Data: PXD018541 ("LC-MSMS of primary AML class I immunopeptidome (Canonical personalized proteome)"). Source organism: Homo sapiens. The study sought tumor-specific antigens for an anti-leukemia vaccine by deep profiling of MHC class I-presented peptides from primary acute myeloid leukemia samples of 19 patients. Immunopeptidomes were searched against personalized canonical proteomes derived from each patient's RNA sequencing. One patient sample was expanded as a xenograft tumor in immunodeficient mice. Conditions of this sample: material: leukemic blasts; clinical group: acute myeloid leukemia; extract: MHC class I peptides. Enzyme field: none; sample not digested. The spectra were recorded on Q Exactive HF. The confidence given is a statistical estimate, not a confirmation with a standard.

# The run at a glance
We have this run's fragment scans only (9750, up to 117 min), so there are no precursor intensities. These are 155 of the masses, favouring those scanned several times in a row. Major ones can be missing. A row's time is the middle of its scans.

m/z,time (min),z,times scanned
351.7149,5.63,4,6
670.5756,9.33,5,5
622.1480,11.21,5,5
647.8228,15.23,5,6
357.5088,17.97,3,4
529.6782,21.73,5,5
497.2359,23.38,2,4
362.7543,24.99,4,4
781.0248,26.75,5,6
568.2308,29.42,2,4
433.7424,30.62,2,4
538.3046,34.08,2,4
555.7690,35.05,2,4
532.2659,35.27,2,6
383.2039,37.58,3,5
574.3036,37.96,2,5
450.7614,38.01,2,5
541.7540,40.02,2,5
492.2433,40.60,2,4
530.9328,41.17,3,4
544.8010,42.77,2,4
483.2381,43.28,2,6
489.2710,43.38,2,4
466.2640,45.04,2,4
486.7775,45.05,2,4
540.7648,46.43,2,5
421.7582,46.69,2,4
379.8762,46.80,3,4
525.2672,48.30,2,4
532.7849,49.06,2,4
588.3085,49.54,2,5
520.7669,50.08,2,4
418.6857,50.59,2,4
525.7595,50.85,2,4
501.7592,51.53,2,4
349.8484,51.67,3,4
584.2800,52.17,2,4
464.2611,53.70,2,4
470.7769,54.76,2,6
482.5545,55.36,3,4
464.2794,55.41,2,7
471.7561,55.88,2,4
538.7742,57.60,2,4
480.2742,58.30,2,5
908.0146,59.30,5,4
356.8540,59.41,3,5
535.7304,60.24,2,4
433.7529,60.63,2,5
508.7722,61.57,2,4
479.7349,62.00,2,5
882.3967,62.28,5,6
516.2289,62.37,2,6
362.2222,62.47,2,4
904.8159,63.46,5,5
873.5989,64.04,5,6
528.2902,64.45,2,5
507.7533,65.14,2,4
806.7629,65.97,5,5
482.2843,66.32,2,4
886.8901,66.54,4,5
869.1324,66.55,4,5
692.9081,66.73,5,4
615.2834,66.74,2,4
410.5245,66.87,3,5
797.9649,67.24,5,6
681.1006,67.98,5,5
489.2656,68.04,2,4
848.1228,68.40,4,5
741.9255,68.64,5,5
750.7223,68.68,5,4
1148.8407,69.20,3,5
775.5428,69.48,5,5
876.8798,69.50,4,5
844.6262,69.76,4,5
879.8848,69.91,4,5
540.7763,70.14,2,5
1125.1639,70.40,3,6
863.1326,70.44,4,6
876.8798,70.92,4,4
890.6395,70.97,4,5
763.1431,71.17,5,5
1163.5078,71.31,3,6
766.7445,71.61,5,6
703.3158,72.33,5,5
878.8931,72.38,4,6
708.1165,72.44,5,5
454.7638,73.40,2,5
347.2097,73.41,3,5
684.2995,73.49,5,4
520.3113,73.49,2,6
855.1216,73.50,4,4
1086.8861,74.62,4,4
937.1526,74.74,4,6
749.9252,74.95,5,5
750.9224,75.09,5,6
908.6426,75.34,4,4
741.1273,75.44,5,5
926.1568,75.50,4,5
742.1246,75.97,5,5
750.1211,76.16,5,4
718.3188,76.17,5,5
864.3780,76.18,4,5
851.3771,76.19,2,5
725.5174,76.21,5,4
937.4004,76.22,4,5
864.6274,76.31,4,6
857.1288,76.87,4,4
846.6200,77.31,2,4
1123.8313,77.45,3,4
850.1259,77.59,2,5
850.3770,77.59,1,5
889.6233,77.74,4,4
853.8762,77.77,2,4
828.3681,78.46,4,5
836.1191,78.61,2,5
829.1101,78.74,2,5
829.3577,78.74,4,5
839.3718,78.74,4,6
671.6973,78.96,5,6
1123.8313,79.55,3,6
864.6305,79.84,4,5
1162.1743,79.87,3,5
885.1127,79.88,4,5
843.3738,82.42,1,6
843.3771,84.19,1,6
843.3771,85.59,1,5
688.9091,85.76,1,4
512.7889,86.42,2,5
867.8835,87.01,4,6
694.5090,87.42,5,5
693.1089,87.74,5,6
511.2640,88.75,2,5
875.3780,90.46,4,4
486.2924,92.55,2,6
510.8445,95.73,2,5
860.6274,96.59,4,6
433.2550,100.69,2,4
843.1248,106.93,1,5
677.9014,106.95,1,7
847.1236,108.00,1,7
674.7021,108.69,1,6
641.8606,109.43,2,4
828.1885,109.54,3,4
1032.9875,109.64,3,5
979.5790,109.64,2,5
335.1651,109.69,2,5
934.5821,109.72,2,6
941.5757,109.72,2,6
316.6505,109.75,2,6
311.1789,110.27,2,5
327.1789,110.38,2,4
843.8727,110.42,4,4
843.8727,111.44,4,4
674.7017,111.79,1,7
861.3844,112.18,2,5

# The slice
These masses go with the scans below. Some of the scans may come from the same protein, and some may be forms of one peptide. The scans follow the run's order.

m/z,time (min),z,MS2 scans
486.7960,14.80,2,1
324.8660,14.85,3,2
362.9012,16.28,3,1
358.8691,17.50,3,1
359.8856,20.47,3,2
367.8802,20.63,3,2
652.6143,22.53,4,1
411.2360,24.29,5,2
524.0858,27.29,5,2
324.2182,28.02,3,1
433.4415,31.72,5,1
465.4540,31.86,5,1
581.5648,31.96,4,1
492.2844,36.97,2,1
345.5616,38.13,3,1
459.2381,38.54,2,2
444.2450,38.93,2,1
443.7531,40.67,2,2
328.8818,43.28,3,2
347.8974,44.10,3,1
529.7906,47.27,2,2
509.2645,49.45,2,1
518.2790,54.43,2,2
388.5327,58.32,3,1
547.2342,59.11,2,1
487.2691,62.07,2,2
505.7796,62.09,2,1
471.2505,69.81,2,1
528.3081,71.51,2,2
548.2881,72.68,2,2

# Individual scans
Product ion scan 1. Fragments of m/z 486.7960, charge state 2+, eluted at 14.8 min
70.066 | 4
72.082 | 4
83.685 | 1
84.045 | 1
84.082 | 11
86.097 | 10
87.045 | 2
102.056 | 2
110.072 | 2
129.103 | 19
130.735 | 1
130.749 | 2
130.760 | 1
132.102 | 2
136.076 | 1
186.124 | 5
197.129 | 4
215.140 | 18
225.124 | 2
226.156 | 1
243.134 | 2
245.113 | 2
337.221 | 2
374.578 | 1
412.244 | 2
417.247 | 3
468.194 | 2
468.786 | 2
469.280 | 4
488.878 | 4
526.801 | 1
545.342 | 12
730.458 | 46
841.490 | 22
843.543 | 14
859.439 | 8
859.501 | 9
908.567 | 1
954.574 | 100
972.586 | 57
Labelled peaks:
mz,ion
132.10,y1+ +L
417.25,y3+ +RE
545.34,y4+ +K
337.22,y5++ +K
730.46,y6+ +G
843.54,y7+ +I
243.13,b2+ +EI
841.49,b7+
225.12,b2-H2O+
412.24,b7-H2O++
102.06,a1+
215.14,a2+
972.59,prec+
84.05,immonium E-H2O
84.08,immonium K-NH3
86.10,immonium L/I
Rank 1: EIGKKREL
Posterior probability: 0.99
From: Nibrin (NBN, O60934)

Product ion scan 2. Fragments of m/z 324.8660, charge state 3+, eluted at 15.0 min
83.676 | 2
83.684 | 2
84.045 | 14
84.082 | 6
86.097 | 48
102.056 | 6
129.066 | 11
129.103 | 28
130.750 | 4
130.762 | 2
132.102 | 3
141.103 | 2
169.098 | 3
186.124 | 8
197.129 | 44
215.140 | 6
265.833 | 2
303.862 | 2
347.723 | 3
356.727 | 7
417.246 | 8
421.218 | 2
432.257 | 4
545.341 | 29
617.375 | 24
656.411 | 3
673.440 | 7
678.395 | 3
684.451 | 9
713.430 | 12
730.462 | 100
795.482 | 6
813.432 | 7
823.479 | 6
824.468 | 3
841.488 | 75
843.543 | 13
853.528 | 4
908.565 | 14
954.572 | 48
The same neutral mass as scan 1, at another charge and at about the same time. The peaks in common include scan 1's b7+, y1+, y3+, y4+, y6+ and y7+.
Labelled peaks:
mz,ion
132.10,y1+ +L
417.25,y3+ +RE
545.34,y4+ +K
673.44,y5+ +K
730.46,y6+ +G
843.54,y7+ +I
356.73,b6++
841.49,b7+ +E
656.41,y5-NH3+
713.43,y6-NH3+
347.72,b6-H2O++
823.48,b7-H2O+
824.47,b7-NH3+
102.06,a1+
215.14,a2+
186.12,internal GK
84.05,immonium E-H2O
84.08,immonium K-NH3
86.10,immonium L/I
Rank 1: EIGKKREL
Posterior probability: 0.99
From: Nibrin (NBN, O60934)

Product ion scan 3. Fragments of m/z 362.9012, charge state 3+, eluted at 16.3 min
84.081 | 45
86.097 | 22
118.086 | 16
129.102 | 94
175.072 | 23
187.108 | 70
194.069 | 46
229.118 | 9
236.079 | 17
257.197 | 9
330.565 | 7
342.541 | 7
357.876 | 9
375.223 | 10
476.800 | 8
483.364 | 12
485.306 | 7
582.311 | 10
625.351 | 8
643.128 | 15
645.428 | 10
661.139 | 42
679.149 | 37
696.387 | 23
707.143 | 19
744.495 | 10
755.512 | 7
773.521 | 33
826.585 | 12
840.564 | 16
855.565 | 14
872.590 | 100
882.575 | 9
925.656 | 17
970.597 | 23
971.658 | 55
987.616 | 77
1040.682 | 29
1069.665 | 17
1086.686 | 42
Labelled peaks:
mz,ion
118.09,y1+ +V
375.22,y3+ +KE
257.20,b2+ +KK
129.10,b2++
840.56,b8+
485.31,b9++ +E
229.12,y2-H2O+
476.80,b9-NH3++
1086.69,prec+
84.08,immonium K-NH3
86.10,immonium L/I
Rank 1: KKTAIGIKEV
Posterior probability: 0.75

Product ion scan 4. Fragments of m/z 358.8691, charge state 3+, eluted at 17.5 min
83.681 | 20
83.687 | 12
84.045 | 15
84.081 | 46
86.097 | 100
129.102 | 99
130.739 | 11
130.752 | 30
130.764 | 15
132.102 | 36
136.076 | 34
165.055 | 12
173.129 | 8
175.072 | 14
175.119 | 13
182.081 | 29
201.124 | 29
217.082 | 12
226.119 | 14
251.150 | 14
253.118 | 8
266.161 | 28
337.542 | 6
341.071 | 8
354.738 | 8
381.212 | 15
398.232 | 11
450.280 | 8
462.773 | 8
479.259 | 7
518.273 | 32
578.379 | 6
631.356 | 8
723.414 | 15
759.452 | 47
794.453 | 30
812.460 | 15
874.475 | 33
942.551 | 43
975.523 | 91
Labelled peaks:
mz,ion
182.08,y1+ +Y
253.12,y2+ +A
381.21,y3+ +K
518.27,y4+ +H
631.36,y5+ +I
759.45,y6+ +K
874.48,y7+ +D
975.52,y8+ +T
201.12,b2+ +VT
479.26,y8-H2O++
173.13,a2+
217.08,internal TD
251.15,internal IH
266.16,internal HK
450.28,internal IHKA
84.08,immonium K-NH3
86.10,immonium L/I
136.08,immonium Y
Rank 1: VTDKIHKAY
Posterior probability: 0.99
From: N-acetylglucosamine-1-phosphotransferase subunits alpha/beta (GNPTAB, Q3T906)

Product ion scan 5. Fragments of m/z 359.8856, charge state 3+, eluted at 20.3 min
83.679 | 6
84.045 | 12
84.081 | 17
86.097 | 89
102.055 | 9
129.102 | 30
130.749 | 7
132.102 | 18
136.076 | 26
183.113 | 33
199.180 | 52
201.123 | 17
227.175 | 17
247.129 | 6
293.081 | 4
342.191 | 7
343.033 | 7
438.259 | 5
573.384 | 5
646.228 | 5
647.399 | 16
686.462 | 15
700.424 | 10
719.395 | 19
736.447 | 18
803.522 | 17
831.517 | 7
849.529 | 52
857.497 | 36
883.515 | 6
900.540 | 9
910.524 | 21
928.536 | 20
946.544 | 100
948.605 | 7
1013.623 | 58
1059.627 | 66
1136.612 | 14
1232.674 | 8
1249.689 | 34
Labelled peaks:
mz,ion
132.10,y1+ +L
686.46,y6+
849.53,y7+ +Y
948.61,y8+ +V
438.26,b7++
946.54,b8+ +A
857.50,b7-H2O+
928.54,b8-H2O+
102.06,a1+
201.12,a2+
84.05,immonium E-H2O
84.08,immonium K-NH3
86.10,immonium L/I
136.08,immonium Y
Rank 1: EVYKRAKAL
Posterior probability: 0.99
From: Cytokine-like nuclear factor N-PAC (GLYR1, Q49A26)

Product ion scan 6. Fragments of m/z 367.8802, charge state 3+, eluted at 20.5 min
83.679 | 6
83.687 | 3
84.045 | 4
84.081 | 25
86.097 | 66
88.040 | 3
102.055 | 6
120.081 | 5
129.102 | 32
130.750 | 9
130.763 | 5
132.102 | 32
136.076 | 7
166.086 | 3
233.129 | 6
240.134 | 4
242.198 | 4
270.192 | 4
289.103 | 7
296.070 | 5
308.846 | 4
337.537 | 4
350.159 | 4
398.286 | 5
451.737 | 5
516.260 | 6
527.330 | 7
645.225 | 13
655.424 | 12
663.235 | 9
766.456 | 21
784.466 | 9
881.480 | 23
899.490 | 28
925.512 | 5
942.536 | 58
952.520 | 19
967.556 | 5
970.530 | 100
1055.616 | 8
Labelled peaks:
mz,ion
132.10,y1+ +L
270.19,b2+ +RL
398.29,b3+ +K
527.33,b4+ +E
655.42,b5+ +K
784.47,b6+ +E
899.49,b7+ +D
970.53,b8+ +A
766.46,b6-H2O+
881.48,b7-H2O+
952.52,b8-H2O+
242.20,a2+
942.54,a8+
84.05,immonium E-H2O
84.08,immonium K-NH3
86.10,immonium L/I
88.04,immonium D
102.06,immonium E
Rank 1: RLKEKEDAL
Posterior probability: 0.98
From: DnaJ homolog subfamily C member 1 (DNAJC1, Q96KC8)

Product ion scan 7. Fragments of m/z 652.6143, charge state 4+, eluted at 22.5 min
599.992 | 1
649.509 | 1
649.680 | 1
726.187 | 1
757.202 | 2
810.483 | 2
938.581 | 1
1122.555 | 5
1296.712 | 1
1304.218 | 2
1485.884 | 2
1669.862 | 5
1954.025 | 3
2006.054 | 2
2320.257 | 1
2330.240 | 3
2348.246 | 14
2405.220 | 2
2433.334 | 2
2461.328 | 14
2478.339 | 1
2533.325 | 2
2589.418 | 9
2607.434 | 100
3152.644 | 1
Labelled peaks:
mz,ion
810.48,y8+
938.58,y9+ +K
1485.88,y13+
1122.56,b8+
1669.86,b12+
599.99,b13+++ +K
2006.05,b15+ +AH
2348.25,b19+
2461.33,b20+ +L
2433.33,y20-H2O+
2330.24,b19-H2O+
2320.26,a19+
1304.22,prec++
2607.43,prec+
Rank 1: RRDQKWHDKQYKKAHLGTALK
Posterior probability: 0.90
From: Small ribosomal subunit protein uS12 (RPS23, P62266)

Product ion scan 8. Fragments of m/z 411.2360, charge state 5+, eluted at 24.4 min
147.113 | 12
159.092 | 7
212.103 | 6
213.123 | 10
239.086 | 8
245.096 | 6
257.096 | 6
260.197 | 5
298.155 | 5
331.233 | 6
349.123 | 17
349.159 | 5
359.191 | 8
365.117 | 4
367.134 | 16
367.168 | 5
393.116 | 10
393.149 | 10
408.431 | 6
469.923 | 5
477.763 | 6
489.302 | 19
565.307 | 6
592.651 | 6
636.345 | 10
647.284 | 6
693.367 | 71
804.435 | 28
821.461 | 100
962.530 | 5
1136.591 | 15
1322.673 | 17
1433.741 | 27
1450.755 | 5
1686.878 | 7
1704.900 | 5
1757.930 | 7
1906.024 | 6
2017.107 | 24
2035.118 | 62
Labelled peaks:
mz,ion
147.11,y1+ +K
260.20,y2+ +L
331.23,y3+ +A
489.30,y5+ +GT
962.53,y16++
1450.76,b11+
298.16,b2-NH3+
1433.74,b11-NH3+
1704.90,b14-NH3+
159.09,immonium W
Rank 1: KWHDKQYKKAHLGTALK
Posterior probability: 0.90
From: Small ribosomal subunit protein uS12 (RPS23, P62266)

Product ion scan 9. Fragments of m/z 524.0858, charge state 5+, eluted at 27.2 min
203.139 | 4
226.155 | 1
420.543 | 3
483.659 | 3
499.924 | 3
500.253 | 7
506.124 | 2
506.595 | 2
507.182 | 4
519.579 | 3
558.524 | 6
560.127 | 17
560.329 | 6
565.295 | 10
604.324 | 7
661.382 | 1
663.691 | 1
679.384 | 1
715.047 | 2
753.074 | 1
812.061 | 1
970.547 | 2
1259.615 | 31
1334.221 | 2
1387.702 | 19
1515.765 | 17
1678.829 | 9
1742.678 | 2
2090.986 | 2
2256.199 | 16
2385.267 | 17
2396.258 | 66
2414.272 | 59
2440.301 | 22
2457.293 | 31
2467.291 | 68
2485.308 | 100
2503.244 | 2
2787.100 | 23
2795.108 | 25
Labelled peaks:
mz,ion
203.14,y2+ +AL
565.30,b4+
1259.62,b9+
420.54,b9+++
1387.70,b10+ +K
1515.77,b11+ +Q
1678.83,b12+ +Y
715.05,b16+++
2256.20,b17+ +L
2414.27,b19+ +GT
2485.31,b20+ +A
2396.26,b19-H2O+
2467.29,b20-H2O+
Rank 1: HRRDQKWHDKQYKKAHLGTAL
Posterior probability: 0.90
From: Small ribosomal subunit protein uS12 (RPS23, P62266)

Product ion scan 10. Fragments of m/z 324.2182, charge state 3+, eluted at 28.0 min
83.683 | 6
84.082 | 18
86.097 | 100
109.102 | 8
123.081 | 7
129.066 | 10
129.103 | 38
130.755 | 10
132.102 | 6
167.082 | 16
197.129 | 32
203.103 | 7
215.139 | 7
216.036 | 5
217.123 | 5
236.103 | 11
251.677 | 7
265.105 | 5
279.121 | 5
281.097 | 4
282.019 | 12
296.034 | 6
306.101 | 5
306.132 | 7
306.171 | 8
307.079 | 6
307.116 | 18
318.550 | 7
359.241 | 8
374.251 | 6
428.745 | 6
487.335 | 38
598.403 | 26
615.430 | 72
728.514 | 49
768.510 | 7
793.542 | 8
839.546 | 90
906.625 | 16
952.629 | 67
Labelled peaks:
mz,ion
132.10,y1+ +L
359.24,y3+ +RA
487.34,y4+ +K
615.43,y5+ +K
728.51,y6+ +L
768.51,b6+
839.55,b7+ +A
598.40,y5-NH3+
215.14,a2+
84.08,immonium K-NH3
86.10,immonium L/I
Rank 1: EILKKRAL
Posterior probability: 0.98
From: Nucleosome-remodeling factor subunit BPTF (BPTF, Q12830)

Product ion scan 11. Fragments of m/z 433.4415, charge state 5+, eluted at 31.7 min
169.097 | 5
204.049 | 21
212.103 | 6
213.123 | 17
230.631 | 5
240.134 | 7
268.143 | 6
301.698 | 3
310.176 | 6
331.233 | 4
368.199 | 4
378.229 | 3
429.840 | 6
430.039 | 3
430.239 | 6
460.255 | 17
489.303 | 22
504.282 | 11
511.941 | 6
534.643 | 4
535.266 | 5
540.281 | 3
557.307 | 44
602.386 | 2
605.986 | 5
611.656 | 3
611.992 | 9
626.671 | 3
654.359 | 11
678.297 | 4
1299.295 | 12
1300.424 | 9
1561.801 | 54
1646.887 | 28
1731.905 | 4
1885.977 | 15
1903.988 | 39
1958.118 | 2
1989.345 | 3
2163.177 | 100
Against scan 8, the neutral mass is about 111.03 Da heavier. Recurring here: scan 8's y3+ and y5+. Shifted by that mass: scan 8's b11+ to 1561.80 (b12+ here).
Labelled peaks:
mz,ion
331.23,y3+ +ALK
489.30,y5+ +GT
602.39,y6+ +L
301.70,y6++
240.13,b2+ +(pyro)-QK
678.30,b5+ +WHD
1561.80,b12+
1731.91,b14+ +LG
611.66,b15+++ +T
1903.99,b16+ +A
1885.98,b16-H2O+
429.84,prec-H2O^5
430.04,prec-NH3^5
2163.18,prec+
430.24,prec-NH3^5 13C
Rank 1: (pyro)-QKWHDKQYKKAHLGTALK
Posterior probability: 0.90
From: Small ribosomal subunit protein uS12 (RPS23, P62266)

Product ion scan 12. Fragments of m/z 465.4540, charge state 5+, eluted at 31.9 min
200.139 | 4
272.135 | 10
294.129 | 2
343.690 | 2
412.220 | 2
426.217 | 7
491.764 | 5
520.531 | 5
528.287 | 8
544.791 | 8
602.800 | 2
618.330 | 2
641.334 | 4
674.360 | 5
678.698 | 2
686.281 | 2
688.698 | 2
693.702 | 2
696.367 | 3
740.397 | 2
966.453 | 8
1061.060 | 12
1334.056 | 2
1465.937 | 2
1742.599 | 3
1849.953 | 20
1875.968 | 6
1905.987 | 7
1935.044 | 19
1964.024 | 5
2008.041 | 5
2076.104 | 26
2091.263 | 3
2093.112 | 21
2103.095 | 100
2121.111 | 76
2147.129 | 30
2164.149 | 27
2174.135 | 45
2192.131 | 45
Compared with scan 9, the neutral mass is about 293.16 Da lighter. Moved by the same mass: that scan's b4+ to 272.14 (b2+ here), b9+ to 966.45 (b7+ here), b19+ to 2121.11 (b17+ here), b20+ to 2192.13 (b18+ here).
Labelled peaks:
mz,ion
272.14,b2+ +RD
528.29,b4+ +QK
426.22,b6++ +WH
966.45,b7+ +D
1849.95,b14+
2121.11,b17+ +LGT
1061.06,b17++
2192.13,b18+ +A
602.80,b9-H2O++
2103.10,b17-H2O+
2174.14,b18-H2O+
2093.11,a17+
2164.15,a18+
200.14,internal KA
Rank 1: RDQKWHDKQYKKAHLGTAL
Posterior probability: 0.90
From: Small ribosomal subunit protein uS12 (RPS23, P62266)

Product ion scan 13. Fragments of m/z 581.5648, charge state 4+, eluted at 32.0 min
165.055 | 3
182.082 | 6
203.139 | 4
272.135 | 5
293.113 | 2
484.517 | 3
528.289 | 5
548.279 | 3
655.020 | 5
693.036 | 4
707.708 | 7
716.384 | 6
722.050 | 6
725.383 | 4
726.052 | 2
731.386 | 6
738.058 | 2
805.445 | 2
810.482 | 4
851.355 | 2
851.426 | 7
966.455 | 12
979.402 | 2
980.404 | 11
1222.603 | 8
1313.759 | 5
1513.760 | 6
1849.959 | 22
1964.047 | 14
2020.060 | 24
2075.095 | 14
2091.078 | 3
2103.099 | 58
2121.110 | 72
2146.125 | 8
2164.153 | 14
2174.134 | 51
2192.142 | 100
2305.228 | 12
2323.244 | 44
Same neutral mass as scan 12, at another charge and at about the same time. Shared peaks include scan 12's b2+, b4+, b7+, b14+, b17+ and b18+.
Labelled peaks:
mz,ion
203.14,y2+ +AL
810.48,y8+
805.45,y14++
272.14,b2+ +RD
528.29,b4+ +QK
851.43,b6+ +WH
966.46,b7+ +D
1222.60,b9+ +KQ
1513.76,b11+ +YK
1849.96,b14+ +KAH
655.02,b15+++ +L
2020.06,b16+ +G
2121.11,b17+ +T
707.71,b17+++
2192.14,b18+ +A
731.39,b18+++
2103.10,b17-H2O+
2174.13,b18-H2O+
2164.15,a18+
2323.24,prec+
Rank 1: RDQKWHDKQYKKAHLGTAL
Posterior probability: 0.99
From: Small ribosomal subunit protein uS12 (RPS23, P62266)

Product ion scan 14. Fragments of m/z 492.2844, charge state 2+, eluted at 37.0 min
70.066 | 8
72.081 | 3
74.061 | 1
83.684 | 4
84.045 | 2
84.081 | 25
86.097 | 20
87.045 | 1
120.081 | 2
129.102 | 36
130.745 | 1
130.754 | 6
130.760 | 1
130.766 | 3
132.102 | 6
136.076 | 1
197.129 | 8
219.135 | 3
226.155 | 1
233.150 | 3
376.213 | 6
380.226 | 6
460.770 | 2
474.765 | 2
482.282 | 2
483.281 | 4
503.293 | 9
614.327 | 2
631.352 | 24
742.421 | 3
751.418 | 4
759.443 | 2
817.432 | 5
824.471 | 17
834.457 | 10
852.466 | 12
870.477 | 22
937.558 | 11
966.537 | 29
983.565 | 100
Labelled peaks:
mz,ion
132.10,y1+ +L
233.15,y2+ +T
503.29,y4+ +RN
631.35,y5+ +Q
759.44,y6+ +K
380.23,y6++
751.42,b6+
376.21,b6++
852.47,b7+ +T
614.33,y5-NH3+
742.42,y6-NH3+
834.46,b7-H2O+
84.05,a1+
197.13,a2+
824.47,a7+
483.28,prec-H2O++
983.57,prec+
74.06,immonium T
84.08,immonium K-NH3
86.10,immonium L/I
Rank 1: (pyro)-QLKQRNTL
Posterior probability: 0.99
From: B-cell antigen receptor complex-associated protein beta chain (CD79B, P40259)

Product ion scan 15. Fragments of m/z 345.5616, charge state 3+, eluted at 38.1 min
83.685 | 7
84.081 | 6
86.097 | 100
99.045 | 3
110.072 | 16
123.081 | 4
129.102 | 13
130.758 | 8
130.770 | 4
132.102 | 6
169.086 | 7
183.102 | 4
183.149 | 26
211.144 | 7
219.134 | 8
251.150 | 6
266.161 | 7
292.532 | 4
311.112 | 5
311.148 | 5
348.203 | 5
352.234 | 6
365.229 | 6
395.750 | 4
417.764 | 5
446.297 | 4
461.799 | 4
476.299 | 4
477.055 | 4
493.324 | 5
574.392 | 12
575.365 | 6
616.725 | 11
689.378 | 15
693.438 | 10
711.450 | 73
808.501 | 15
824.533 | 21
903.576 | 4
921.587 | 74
Labelled peaks:
mz,ion
132.10,y1+ +L
219.13,y2+ +S
446.30,y4+ +VK
574.39,y5+ +K
711.45,y6+ +H
824.53,y7+ +L
921.59,y8+ +P
211.14,b2+ +LP
903.58,b8+
693.44,y6-H2O+
183.15,a2+
251.15,internal LH
266.16,internal HK
348.20,internal PLH
365.23,internal HKV
476.30,internal PLHK
493.32,internal HKVK
575.37,internal PLHKV
84.08,immonium K-NH3
86.10,immonium L/I
110.07,immonium H
Rank 1: LPLHKVKSL
Posterior probability: 0.99
From: Serine/threonine-protein phosphatase 2A 56 kDa regulatory subunit delta isoform (PPP2R5D, Q14738) (or a close relative)

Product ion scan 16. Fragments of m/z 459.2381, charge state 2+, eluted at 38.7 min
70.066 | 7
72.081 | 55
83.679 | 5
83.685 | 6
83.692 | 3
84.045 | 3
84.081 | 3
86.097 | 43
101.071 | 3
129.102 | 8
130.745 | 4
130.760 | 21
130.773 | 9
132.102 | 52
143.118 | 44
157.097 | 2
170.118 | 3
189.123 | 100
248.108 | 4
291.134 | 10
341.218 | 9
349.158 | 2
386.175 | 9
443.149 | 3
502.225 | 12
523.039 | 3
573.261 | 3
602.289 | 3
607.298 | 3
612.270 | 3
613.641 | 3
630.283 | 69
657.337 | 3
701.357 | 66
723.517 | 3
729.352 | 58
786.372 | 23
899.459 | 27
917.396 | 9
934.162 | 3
Labelled peaks:
mz,ion
132.10,y1+ +L
189.12,y2+ +G
502.23,b4+
573.26,b5+ +A
630.28,b6+ +G
729.35,b7+ +V
786.37,b8+ +G
612.27,b6-H2O+
602.29,a6+
701.36,a7+
129.10,internal GV-CO
157.10,internal GV
72.08,immonium V
84.05,immonium E-H2O
86.10,immonium L/I
Rank 1: RESEAGVGL
Posterior probability: 0.99
From: Apolipoprotein L6 (APOL6, Q9BWW8)

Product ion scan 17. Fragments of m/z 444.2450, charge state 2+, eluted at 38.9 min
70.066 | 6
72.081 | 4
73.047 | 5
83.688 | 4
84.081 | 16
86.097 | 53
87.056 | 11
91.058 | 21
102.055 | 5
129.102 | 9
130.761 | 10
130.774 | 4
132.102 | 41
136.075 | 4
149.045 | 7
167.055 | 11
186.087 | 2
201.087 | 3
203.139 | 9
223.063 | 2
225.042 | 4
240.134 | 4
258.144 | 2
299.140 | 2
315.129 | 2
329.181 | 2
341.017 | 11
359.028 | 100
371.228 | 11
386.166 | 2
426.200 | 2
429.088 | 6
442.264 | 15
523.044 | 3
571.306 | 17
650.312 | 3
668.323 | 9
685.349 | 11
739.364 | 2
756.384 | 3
Labelled peaks:
mz,ion
132.10,y1+ +L
203.14,y2+ +A
258.14,b2+ +KE
371.23,b3+ +I
442.26,b4+ +A
571.31,b5+ +E
685.35,b6+ +N
756.38,b7+ +A
240.13,b2-H2O+
668.32,b6-NH3+
739.36,b7-NH3+
186.09,internal NA
201.09,internal AE
315.13,internal AEN
386.17,internal AENA
84.08,immonium K-NH3
86.10,immonium L/I
87.06,immonium N
102.06,immonium E
Rank 1: KEIAENAL
Posterior probability: 0.99
From: Heterogeneous nuclear ribonucleoprotein H3 (HNRNPH3, P31942)

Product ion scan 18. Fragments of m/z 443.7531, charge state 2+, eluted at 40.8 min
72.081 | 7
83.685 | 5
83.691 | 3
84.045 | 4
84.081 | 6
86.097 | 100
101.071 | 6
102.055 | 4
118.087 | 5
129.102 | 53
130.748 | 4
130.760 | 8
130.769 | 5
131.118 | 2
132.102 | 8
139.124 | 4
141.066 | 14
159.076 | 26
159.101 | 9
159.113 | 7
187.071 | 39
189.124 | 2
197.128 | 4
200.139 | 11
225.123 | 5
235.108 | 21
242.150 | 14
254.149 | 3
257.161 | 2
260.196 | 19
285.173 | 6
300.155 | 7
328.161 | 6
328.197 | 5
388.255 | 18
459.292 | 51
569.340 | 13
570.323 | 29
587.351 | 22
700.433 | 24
Labelled peaks:
mz,ion
132.10,y1+ +L
260.20,y2+ +K
388.26,y4+ +GA
459.29,y5+ +A
587.35,y6+ +Q
700.43,y7+ +I
187.07,b2+ +GE
300.16,b3+ +I
570.32,y6-NH3+
159.08,a2+
200.14,internal AK
242.15,internal IQ
257.16,internal GAK
328.16,internal QAGA
328.20,internal AGAK
84.05,immonium E-H2O
84.08,immonium K-NH3
86.10,immonium L/I
101.07,immonium Q
102.06,immonium E
Rank 1: GEIQAGAKL
Posterior probability: 0.99
From: Cytoplasmic dynein 1 intermediate chain 2 (DYNC1I2, Q13409)

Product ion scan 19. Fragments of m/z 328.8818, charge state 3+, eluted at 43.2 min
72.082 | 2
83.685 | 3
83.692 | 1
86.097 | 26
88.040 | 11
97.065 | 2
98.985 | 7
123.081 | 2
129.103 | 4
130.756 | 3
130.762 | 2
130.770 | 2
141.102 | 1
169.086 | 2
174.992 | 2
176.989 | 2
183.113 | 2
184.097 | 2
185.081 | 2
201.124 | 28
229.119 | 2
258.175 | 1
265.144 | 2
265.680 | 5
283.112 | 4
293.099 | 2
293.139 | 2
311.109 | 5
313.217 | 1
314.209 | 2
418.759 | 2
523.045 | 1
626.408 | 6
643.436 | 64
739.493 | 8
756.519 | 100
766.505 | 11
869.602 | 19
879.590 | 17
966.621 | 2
Labelled peaks:
mz,ion
258.18,y4++
643.44,y5+ +K
756.52,y6+ +I
869.60,y7+ +L
229.12,b2+ +DL
739.49,y6-NH3+
418.76,b7-NH3++
88.04,a1+
201.12,a2+
314.21,a3+
86.10,immonium L/I
Rank 1: DLIKRARL
Posterior probability: 0.99
From: EH domain-containing protein 1 (EHD1, Q9H4M9) (or a close relative)

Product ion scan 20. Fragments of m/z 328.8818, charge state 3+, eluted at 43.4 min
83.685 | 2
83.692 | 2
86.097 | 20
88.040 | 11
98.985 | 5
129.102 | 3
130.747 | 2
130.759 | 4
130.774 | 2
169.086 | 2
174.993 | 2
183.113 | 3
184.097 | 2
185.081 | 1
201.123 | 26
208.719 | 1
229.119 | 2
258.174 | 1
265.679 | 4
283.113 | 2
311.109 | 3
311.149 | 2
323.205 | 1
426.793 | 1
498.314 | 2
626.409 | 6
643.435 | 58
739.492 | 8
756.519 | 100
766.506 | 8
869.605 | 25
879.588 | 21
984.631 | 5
Same precursor as scan 19 and at about the same time. The peaks in common include scan 19's b2+, y4++, y5+, y6+ and y7+.
Labelled peaks:
mz,ion
258.17,y4++
643.44,y5+ +K
756.52,y6+ +I
869.61,y7+ +L
229.12,b2+ +DL
498.31,y4-NH3+
739.49,y6-NH3+
426.79,y7-NH3++
88.04,a1+
201.12,a2+
323.21,prec-NH3+++
984.63,prec+
86.10,immonium L/I
Rank 1: DLIKRARL
Posterior probability: 0.99
From: EH domain-containing protein 1 (EHD1, Q9H4M9) (or a close relative)

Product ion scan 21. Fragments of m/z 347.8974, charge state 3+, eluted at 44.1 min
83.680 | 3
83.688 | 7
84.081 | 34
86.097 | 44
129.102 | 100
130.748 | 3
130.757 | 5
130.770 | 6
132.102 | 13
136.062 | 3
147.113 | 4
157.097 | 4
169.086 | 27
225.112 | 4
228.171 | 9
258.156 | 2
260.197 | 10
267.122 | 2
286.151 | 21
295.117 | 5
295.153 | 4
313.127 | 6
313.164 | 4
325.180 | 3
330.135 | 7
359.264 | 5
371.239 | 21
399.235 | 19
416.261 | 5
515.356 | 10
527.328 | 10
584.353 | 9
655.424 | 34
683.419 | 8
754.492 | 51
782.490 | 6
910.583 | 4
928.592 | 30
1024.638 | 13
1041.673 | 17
Labelled peaks:
mz,ion
132.10,y1+ +L
260.20,y2+ +K
359.26,y3+ +V
515.36,y5+ +GV
286.15,b2+ +RE
399.24,b3+ +L
527.33,b4+ +K
584.35,b5+ +G
683.42,b6+ +V
782.49,b7+ +V
910.58,b8+ +K
258.16,a2+
371.24,a3+
655.42,a6+
754.49,a7+
1041.67,prec+
84.08,immonium K-NH3
86.10,immonium L/I
Rank 1: RELKGVVKL
Posterior probability: 0.99
From: 1-phosphatidylinositol 4,5-bisphosphate phosphodiesterase beta-2 (PLCB2, Q00722)

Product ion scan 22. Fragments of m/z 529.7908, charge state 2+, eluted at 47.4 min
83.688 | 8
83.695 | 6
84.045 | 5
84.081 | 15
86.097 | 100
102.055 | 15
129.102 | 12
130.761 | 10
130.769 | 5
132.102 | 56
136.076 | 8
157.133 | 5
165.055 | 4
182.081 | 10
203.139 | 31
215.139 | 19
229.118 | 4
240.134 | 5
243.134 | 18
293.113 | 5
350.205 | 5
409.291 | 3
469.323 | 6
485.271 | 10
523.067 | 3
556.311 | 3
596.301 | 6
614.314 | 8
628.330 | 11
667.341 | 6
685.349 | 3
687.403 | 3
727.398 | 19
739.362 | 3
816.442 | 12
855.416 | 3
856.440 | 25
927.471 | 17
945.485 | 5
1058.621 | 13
Labelled peaks:
mz,ion
132.10,y1+ +L
203.14,y2+ +A
687.40,y7+
816.44,y8+ +E
945.49,y9+ +E
243.13,b2+ +IE
628.33,b6+
727.40,b7+ +V
856.44,b8+ +E
927.47,b9+ +A
215.14,a2+
229.12,internal VE
84.05,immonium E-H2O
84.08,immonium K-NH3
86.10,immonium L/I
102.06,immonium E
Rank 1: IEEKGAVEAL
Posterior probability: 0.99
From: Nucleolar RNA helicase 2 (DDX21, Q9NR30)

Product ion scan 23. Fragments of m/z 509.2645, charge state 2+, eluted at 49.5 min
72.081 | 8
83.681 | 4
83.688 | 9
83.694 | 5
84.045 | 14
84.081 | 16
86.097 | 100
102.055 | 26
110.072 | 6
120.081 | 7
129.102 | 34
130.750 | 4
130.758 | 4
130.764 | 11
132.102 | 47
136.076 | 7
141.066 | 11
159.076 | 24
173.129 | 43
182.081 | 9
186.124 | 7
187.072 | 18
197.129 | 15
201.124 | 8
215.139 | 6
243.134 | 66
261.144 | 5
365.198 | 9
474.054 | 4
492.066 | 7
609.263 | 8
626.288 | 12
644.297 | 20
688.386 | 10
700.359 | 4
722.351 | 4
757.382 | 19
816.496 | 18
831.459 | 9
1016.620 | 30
Labelled peaks:
mz,ion
132.10,y1+ +L
261.14,y2+ +E
201.12,b2+ +TV
644.30,b6+
757.38,b7+ +I
243.13,y2-H2O+
626.29,b6-H2O+
173.13,a2+
72.08,immonium V
84.05,immonium E-H2O
86.10,immonium L/I
102.06,immonium E
Rank 1: TVNQSNIEL
Posterior probability: 0.90
From: Pygopus homolog 1 (PYGO1, Q9Y3Y4)

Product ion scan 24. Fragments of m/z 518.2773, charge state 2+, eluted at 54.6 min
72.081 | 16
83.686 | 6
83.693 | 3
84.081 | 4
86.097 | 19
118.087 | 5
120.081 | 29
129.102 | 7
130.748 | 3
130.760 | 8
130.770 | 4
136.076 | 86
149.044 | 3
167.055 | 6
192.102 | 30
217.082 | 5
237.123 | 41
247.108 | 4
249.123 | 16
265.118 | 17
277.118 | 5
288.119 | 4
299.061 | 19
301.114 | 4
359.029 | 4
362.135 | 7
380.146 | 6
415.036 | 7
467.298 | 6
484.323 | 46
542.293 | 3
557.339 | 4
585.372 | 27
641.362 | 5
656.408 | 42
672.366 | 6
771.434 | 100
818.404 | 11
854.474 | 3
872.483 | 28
Labelled peaks:
mz,ion
118.09,y1+ +V
484.32,y4+ +PLR
585.37,y5+ +T
656.41,y6+ +A
771.43,y7+ +D
872.48,y8+ +T
265.12,b2+ +YT
380.15,b3+ +D
467.30,y4-NH3+
854.47,y8-H2O+
247.11,b2-H2O+
362.14,b3-H2O+
237.12,a2+
217.08,internal TD
288.12,internal TDA
72.08,immonium V
86.10,immonium L/I
136.08,immonium Y
Rank 1: YTDATPLRV
Posterior probability: 0.99
From: ATP-dependent RNA helicase DDX51 (DDX51, Q8N8A6)

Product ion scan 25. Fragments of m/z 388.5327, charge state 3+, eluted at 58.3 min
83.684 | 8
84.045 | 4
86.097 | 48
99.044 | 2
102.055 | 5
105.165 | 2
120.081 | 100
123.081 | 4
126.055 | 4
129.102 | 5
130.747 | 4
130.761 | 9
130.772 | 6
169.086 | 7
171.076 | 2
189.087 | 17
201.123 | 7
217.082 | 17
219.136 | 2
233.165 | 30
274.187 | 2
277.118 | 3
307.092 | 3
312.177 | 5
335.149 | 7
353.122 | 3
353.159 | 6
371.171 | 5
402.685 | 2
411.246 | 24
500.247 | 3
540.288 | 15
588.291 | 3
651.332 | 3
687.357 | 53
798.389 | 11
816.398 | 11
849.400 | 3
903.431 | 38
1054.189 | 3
Labelled peaks:
mz,ion
274.19,y2+ +RV
411.25,y3+ +H
540.29,y4+ +E
687.36,y5+ +F
816.40,y6+ +E
903.43,y7+ +S
798.39,y6-H2O+
500.25,y8-NH3++
233.17,a2+
189.09,internal SE-CO
201.12,internal IS
217.08,internal SE
277.12,internal EF
84.05,immonium E-H2O
86.10,immonium L/I
102.06,immonium E
120.08,immonium F
Rank 1: FISEFEHRV
Posterior probability: 0.99
From: 26S proteasome non-ATPase regulatory subunit 13 (PSMD13, Q9UNM6)

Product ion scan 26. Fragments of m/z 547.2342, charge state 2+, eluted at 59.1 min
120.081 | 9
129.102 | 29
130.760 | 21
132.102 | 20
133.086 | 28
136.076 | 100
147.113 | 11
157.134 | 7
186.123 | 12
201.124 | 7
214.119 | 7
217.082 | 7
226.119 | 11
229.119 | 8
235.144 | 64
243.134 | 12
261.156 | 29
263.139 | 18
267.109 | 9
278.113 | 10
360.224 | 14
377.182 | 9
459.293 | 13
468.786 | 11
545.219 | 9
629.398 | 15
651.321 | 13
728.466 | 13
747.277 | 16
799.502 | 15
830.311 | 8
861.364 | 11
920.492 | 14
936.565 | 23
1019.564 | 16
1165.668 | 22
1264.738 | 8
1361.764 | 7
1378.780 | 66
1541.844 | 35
Labelled peaks:
mz,ion
132.10,y1+ +L
267.11,b2+ +HE
545.22,b4+ +FM
747.28,b6+ +SD
229.12,y2-NH3+
830.31,b7-H2O+
120.08,immonium F
Rank 1: HEFMSDTNL
Posterior probability: 0.90
From: Dedicator of cytokinesis protein 2 (DOCK2, Q92608)

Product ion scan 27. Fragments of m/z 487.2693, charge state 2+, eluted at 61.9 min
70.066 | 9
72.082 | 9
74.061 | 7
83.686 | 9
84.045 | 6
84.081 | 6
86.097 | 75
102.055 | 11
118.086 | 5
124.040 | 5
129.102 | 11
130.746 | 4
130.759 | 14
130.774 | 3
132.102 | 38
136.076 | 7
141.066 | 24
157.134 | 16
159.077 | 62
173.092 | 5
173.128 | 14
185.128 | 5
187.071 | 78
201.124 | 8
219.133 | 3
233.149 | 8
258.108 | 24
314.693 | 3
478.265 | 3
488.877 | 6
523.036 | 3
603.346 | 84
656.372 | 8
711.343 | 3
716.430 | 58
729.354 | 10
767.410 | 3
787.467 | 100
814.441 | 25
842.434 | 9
Labelled peaks:
mz,ion
132.10,y1+ +L
603.35,y5+
716.43,y6+ +I
787.47,y7+ +A
187.07,b2+ +GE
258.11,b3+ +A
729.35,b7+
842.43,b8+ +L
711.34,b7-H2O+
159.08,a2+
814.44,a8+
478.27,prec-H2O++
157.13,internal AI-CO
173.13,internal SL-CO
185.13,internal AI
201.12,internal SL
84.05,immonium E-H2O
86.10,immonium L/I
102.06,immonium E
Rank 1: GEAIDRSLL
Posterior probability: 0.99
From: Cullin-4B (CUL4B, Q13620)

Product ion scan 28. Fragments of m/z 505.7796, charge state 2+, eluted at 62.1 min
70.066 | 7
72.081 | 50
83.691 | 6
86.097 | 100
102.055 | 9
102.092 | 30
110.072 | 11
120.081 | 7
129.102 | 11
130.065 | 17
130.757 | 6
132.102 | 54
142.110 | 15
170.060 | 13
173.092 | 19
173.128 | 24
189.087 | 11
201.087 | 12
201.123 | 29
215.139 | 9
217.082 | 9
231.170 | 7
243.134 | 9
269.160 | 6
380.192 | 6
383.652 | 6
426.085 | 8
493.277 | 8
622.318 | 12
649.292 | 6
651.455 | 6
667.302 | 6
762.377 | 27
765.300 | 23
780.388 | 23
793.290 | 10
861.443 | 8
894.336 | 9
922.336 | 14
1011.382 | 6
Labelled peaks:
mz,ion
132.10,y1+ +L
231.17,y2+ +V
243.13,b2+ +IE
493.28,b4+ +IH
622.32,b5+ +E
780.39,b7+ +GT
762.38,b7-H2O+
861.44,b8-H2O+
215.14,a2+
173.13,internal TV-CO
201.12,internal TV
380.19,internal EIH
72.08,immonium V
86.10,immonium L/I
102.06,immonium E
110.07,immonium H
Rank 1: IEIHEGTVL
Posterior probability: 0.98
From: Brefeldin A-inhibited guanine nucleotide-exchange protein 1 (ARFGEF1, Q9Y6D6)

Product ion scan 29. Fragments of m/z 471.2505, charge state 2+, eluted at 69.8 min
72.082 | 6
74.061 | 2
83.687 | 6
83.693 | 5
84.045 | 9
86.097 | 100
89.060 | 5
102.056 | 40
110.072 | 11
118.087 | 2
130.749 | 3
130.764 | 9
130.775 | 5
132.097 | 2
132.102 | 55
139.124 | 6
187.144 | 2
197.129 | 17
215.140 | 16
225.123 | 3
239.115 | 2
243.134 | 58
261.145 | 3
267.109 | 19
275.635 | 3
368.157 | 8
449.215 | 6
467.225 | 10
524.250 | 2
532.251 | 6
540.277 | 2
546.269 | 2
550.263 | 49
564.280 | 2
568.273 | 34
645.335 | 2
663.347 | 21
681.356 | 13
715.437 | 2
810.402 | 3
Labelled peaks:
mz,ion
132.10,y1+ +L
261.15,y2+ +E
267.11,b2+ +HE
368.16,b3+ +T
467.23,b4+ +V
568.27,b5+ +T
681.36,b6+ +I
810.40,b7+ +E
243.13,y2-H2O+
449.22,b4-H2O+
550.26,b5-H2O+
275.64,b5-H2O++
663.35,b6-H2O+
239.12,a2+
540.28,a5+
187.14,internal TI-CO
197.13,internal TI-H2O
215.14,internal TI
72.08,immonium V
74.06,immonium T
84.05,immonium E-H2O
86.10,immonium L/I
102.06,immonium E
110.07,immonium H
Rank 1: HETVTIEL
Posterior probability: 0.99
From: Small nuclear ribonucleoprotein Sm D1 (SNRPD1, P62314)

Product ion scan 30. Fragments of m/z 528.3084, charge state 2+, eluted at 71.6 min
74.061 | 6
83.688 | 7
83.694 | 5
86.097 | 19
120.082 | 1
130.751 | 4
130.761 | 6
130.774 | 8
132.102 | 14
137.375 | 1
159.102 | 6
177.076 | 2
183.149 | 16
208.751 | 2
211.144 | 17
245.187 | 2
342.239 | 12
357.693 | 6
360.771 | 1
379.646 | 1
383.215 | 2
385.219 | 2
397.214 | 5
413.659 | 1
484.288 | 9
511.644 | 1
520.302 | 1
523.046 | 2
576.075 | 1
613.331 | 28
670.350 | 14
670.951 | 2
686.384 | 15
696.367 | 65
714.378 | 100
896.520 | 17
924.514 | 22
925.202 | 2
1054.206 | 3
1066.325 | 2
Labelled peaks:
mz,ion
132.10,y1+ +L
245.19,y2+ +L
342.24,y3+ +P
385.22,b3+ +REV
484.29,b4+ +V
613.33,b5+ +E
714.38,b6+ +T
357.69,b6++
924.51,b8+ +PL
696.37,b6-H2O+
397.21,b7-H2O++
686.38,a6+
896.52,a8+
183.15,internal PL-CO
211.14,internal PL
74.06,immonium T
86.10,immonium L/I
Rank 1: REVVETPLL
Posterior probability: 0.90
Other possibilities: VERDLTPLI (confidence 0.10)
The evidence is split between these peptides.
From: 26S proteasome regulatory subunit 7 (PSMC2, P35998)

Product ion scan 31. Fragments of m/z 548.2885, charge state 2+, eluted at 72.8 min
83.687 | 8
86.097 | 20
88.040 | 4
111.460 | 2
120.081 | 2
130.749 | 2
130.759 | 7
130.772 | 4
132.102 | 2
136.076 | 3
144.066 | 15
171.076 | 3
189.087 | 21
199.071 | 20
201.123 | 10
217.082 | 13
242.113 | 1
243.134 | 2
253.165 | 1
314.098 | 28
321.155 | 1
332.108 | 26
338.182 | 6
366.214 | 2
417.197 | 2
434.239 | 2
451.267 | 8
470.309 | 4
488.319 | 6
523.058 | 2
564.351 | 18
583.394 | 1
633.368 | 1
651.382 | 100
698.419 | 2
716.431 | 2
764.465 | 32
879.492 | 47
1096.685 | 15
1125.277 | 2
Labelled peaks:
mz,ion
338.18,y2+ +RY
451.27,y3+ +I
564.35,y4+ +L
651.38,y5+ +S
764.47,y6+ +I
879.49,y7+ +D
217.08,b2+ +DT
332.11,b3+ +D
321.16,y2-NH3+
434.24,y3-NH3+
633.37,y5-H2O+
199.07,b2-H2O+
314.10,b3-H2O+
88.04,a1+
189.09,a2+
201.12,internal IS
417.20,internal TDIS
470.31,internal SLIR
86.10,immonium L/I
136.08,immonium Y
Rank 1: DTDISLIRY
Posterior probability: 0.99
From: Negative elongation factor C/D (NELFCD, Q8IXH7)

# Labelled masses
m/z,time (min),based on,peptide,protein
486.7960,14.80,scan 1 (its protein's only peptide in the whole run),EIGKKREL,NBN (rests on one peptide)
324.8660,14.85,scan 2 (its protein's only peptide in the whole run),EIGKKREL,NBN (rests on one peptide)
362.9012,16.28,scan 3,KKTAIGIKEV (uncertain),-
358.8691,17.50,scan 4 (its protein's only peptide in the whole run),VTDKIHKAY,GNPTAB (rests on one peptide)
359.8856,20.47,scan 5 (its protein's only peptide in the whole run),EVYKRAKAL,GLYR1 (rests on one peptide)
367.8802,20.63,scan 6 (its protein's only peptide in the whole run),RLKEKEDAL,DNAJC1 (rests on one peptide)
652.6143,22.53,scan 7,RRDQKWHDKQYKKAHLGTALK,RPS23
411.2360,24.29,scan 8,KWHDKQYKKAHLGTALK,RPS23
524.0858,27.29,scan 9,HRRDQKWHDKQYKKAHLGTAL,RPS23
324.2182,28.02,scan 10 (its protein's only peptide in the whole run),EILKKRAL,BPTF (rests on one peptide)
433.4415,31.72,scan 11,(pyro)-QKWHDKQYKKAHLGTALK,RPS23
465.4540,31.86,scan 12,RDQKWHDKQYKKAHLGTAL,RPS23
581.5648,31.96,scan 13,RDQKWHDKQYKKAHLGTAL,RPS23
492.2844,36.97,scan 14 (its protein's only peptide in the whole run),(pyro)-QLKQRNTL,CD79B (rests on one peptide)
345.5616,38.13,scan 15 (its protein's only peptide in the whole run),LPLHKVKSL,PPP2R5D (or a close relative) (rests on one peptide)
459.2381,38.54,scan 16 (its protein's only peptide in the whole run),RESEAGVGL,APOL6 (rests on one peptide)
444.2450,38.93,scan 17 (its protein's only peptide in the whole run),KEIAENAL,HNRNPH3 (rests on one peptide)
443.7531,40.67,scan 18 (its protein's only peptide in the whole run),GEIQAGAKL,DYNC1I2 (rests on one peptide)
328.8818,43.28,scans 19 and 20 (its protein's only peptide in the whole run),DLIKRARL,EHD1 (or a close relative) (rests on one peptide)
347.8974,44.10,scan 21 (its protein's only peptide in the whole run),RELKGVVKL,PLCB2 (rests on one peptide)
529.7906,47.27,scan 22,IEEKGAVEAL,DDX21
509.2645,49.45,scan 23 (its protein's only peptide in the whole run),TVNQSNIEL,PYGO1 (rests on one peptide)
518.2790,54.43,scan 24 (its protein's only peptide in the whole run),YTDATPLRV,DDX51 (rests on one peptide)
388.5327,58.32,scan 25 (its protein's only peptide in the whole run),FISEFEHRV,PSMD13 (rests on one peptide)
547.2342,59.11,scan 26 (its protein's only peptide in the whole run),HEFMSDTNL,DOCK2 (rests on one peptide)
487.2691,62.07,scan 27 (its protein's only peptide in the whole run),GEAIDRSLL,CUL4B (rests on one peptide)
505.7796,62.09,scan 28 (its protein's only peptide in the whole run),IEIHEGTVL,ARFGEF1 (rests on one peptide)
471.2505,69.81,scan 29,HETVTIEL,SNRPD1
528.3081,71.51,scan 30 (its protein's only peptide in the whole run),REVVETPLL,PSMC2 (rests on one peptide)
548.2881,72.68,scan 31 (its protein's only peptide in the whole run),DTDISLIRY,NELFCD (rests on one peptide)

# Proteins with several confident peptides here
- Scans 7, 8, 9, 11, 12 and 13: 5 peptides of Small ribosomal subunit protein uS12 (RPS23, P62266). These scans cover residues 16-37 of its 143 residues.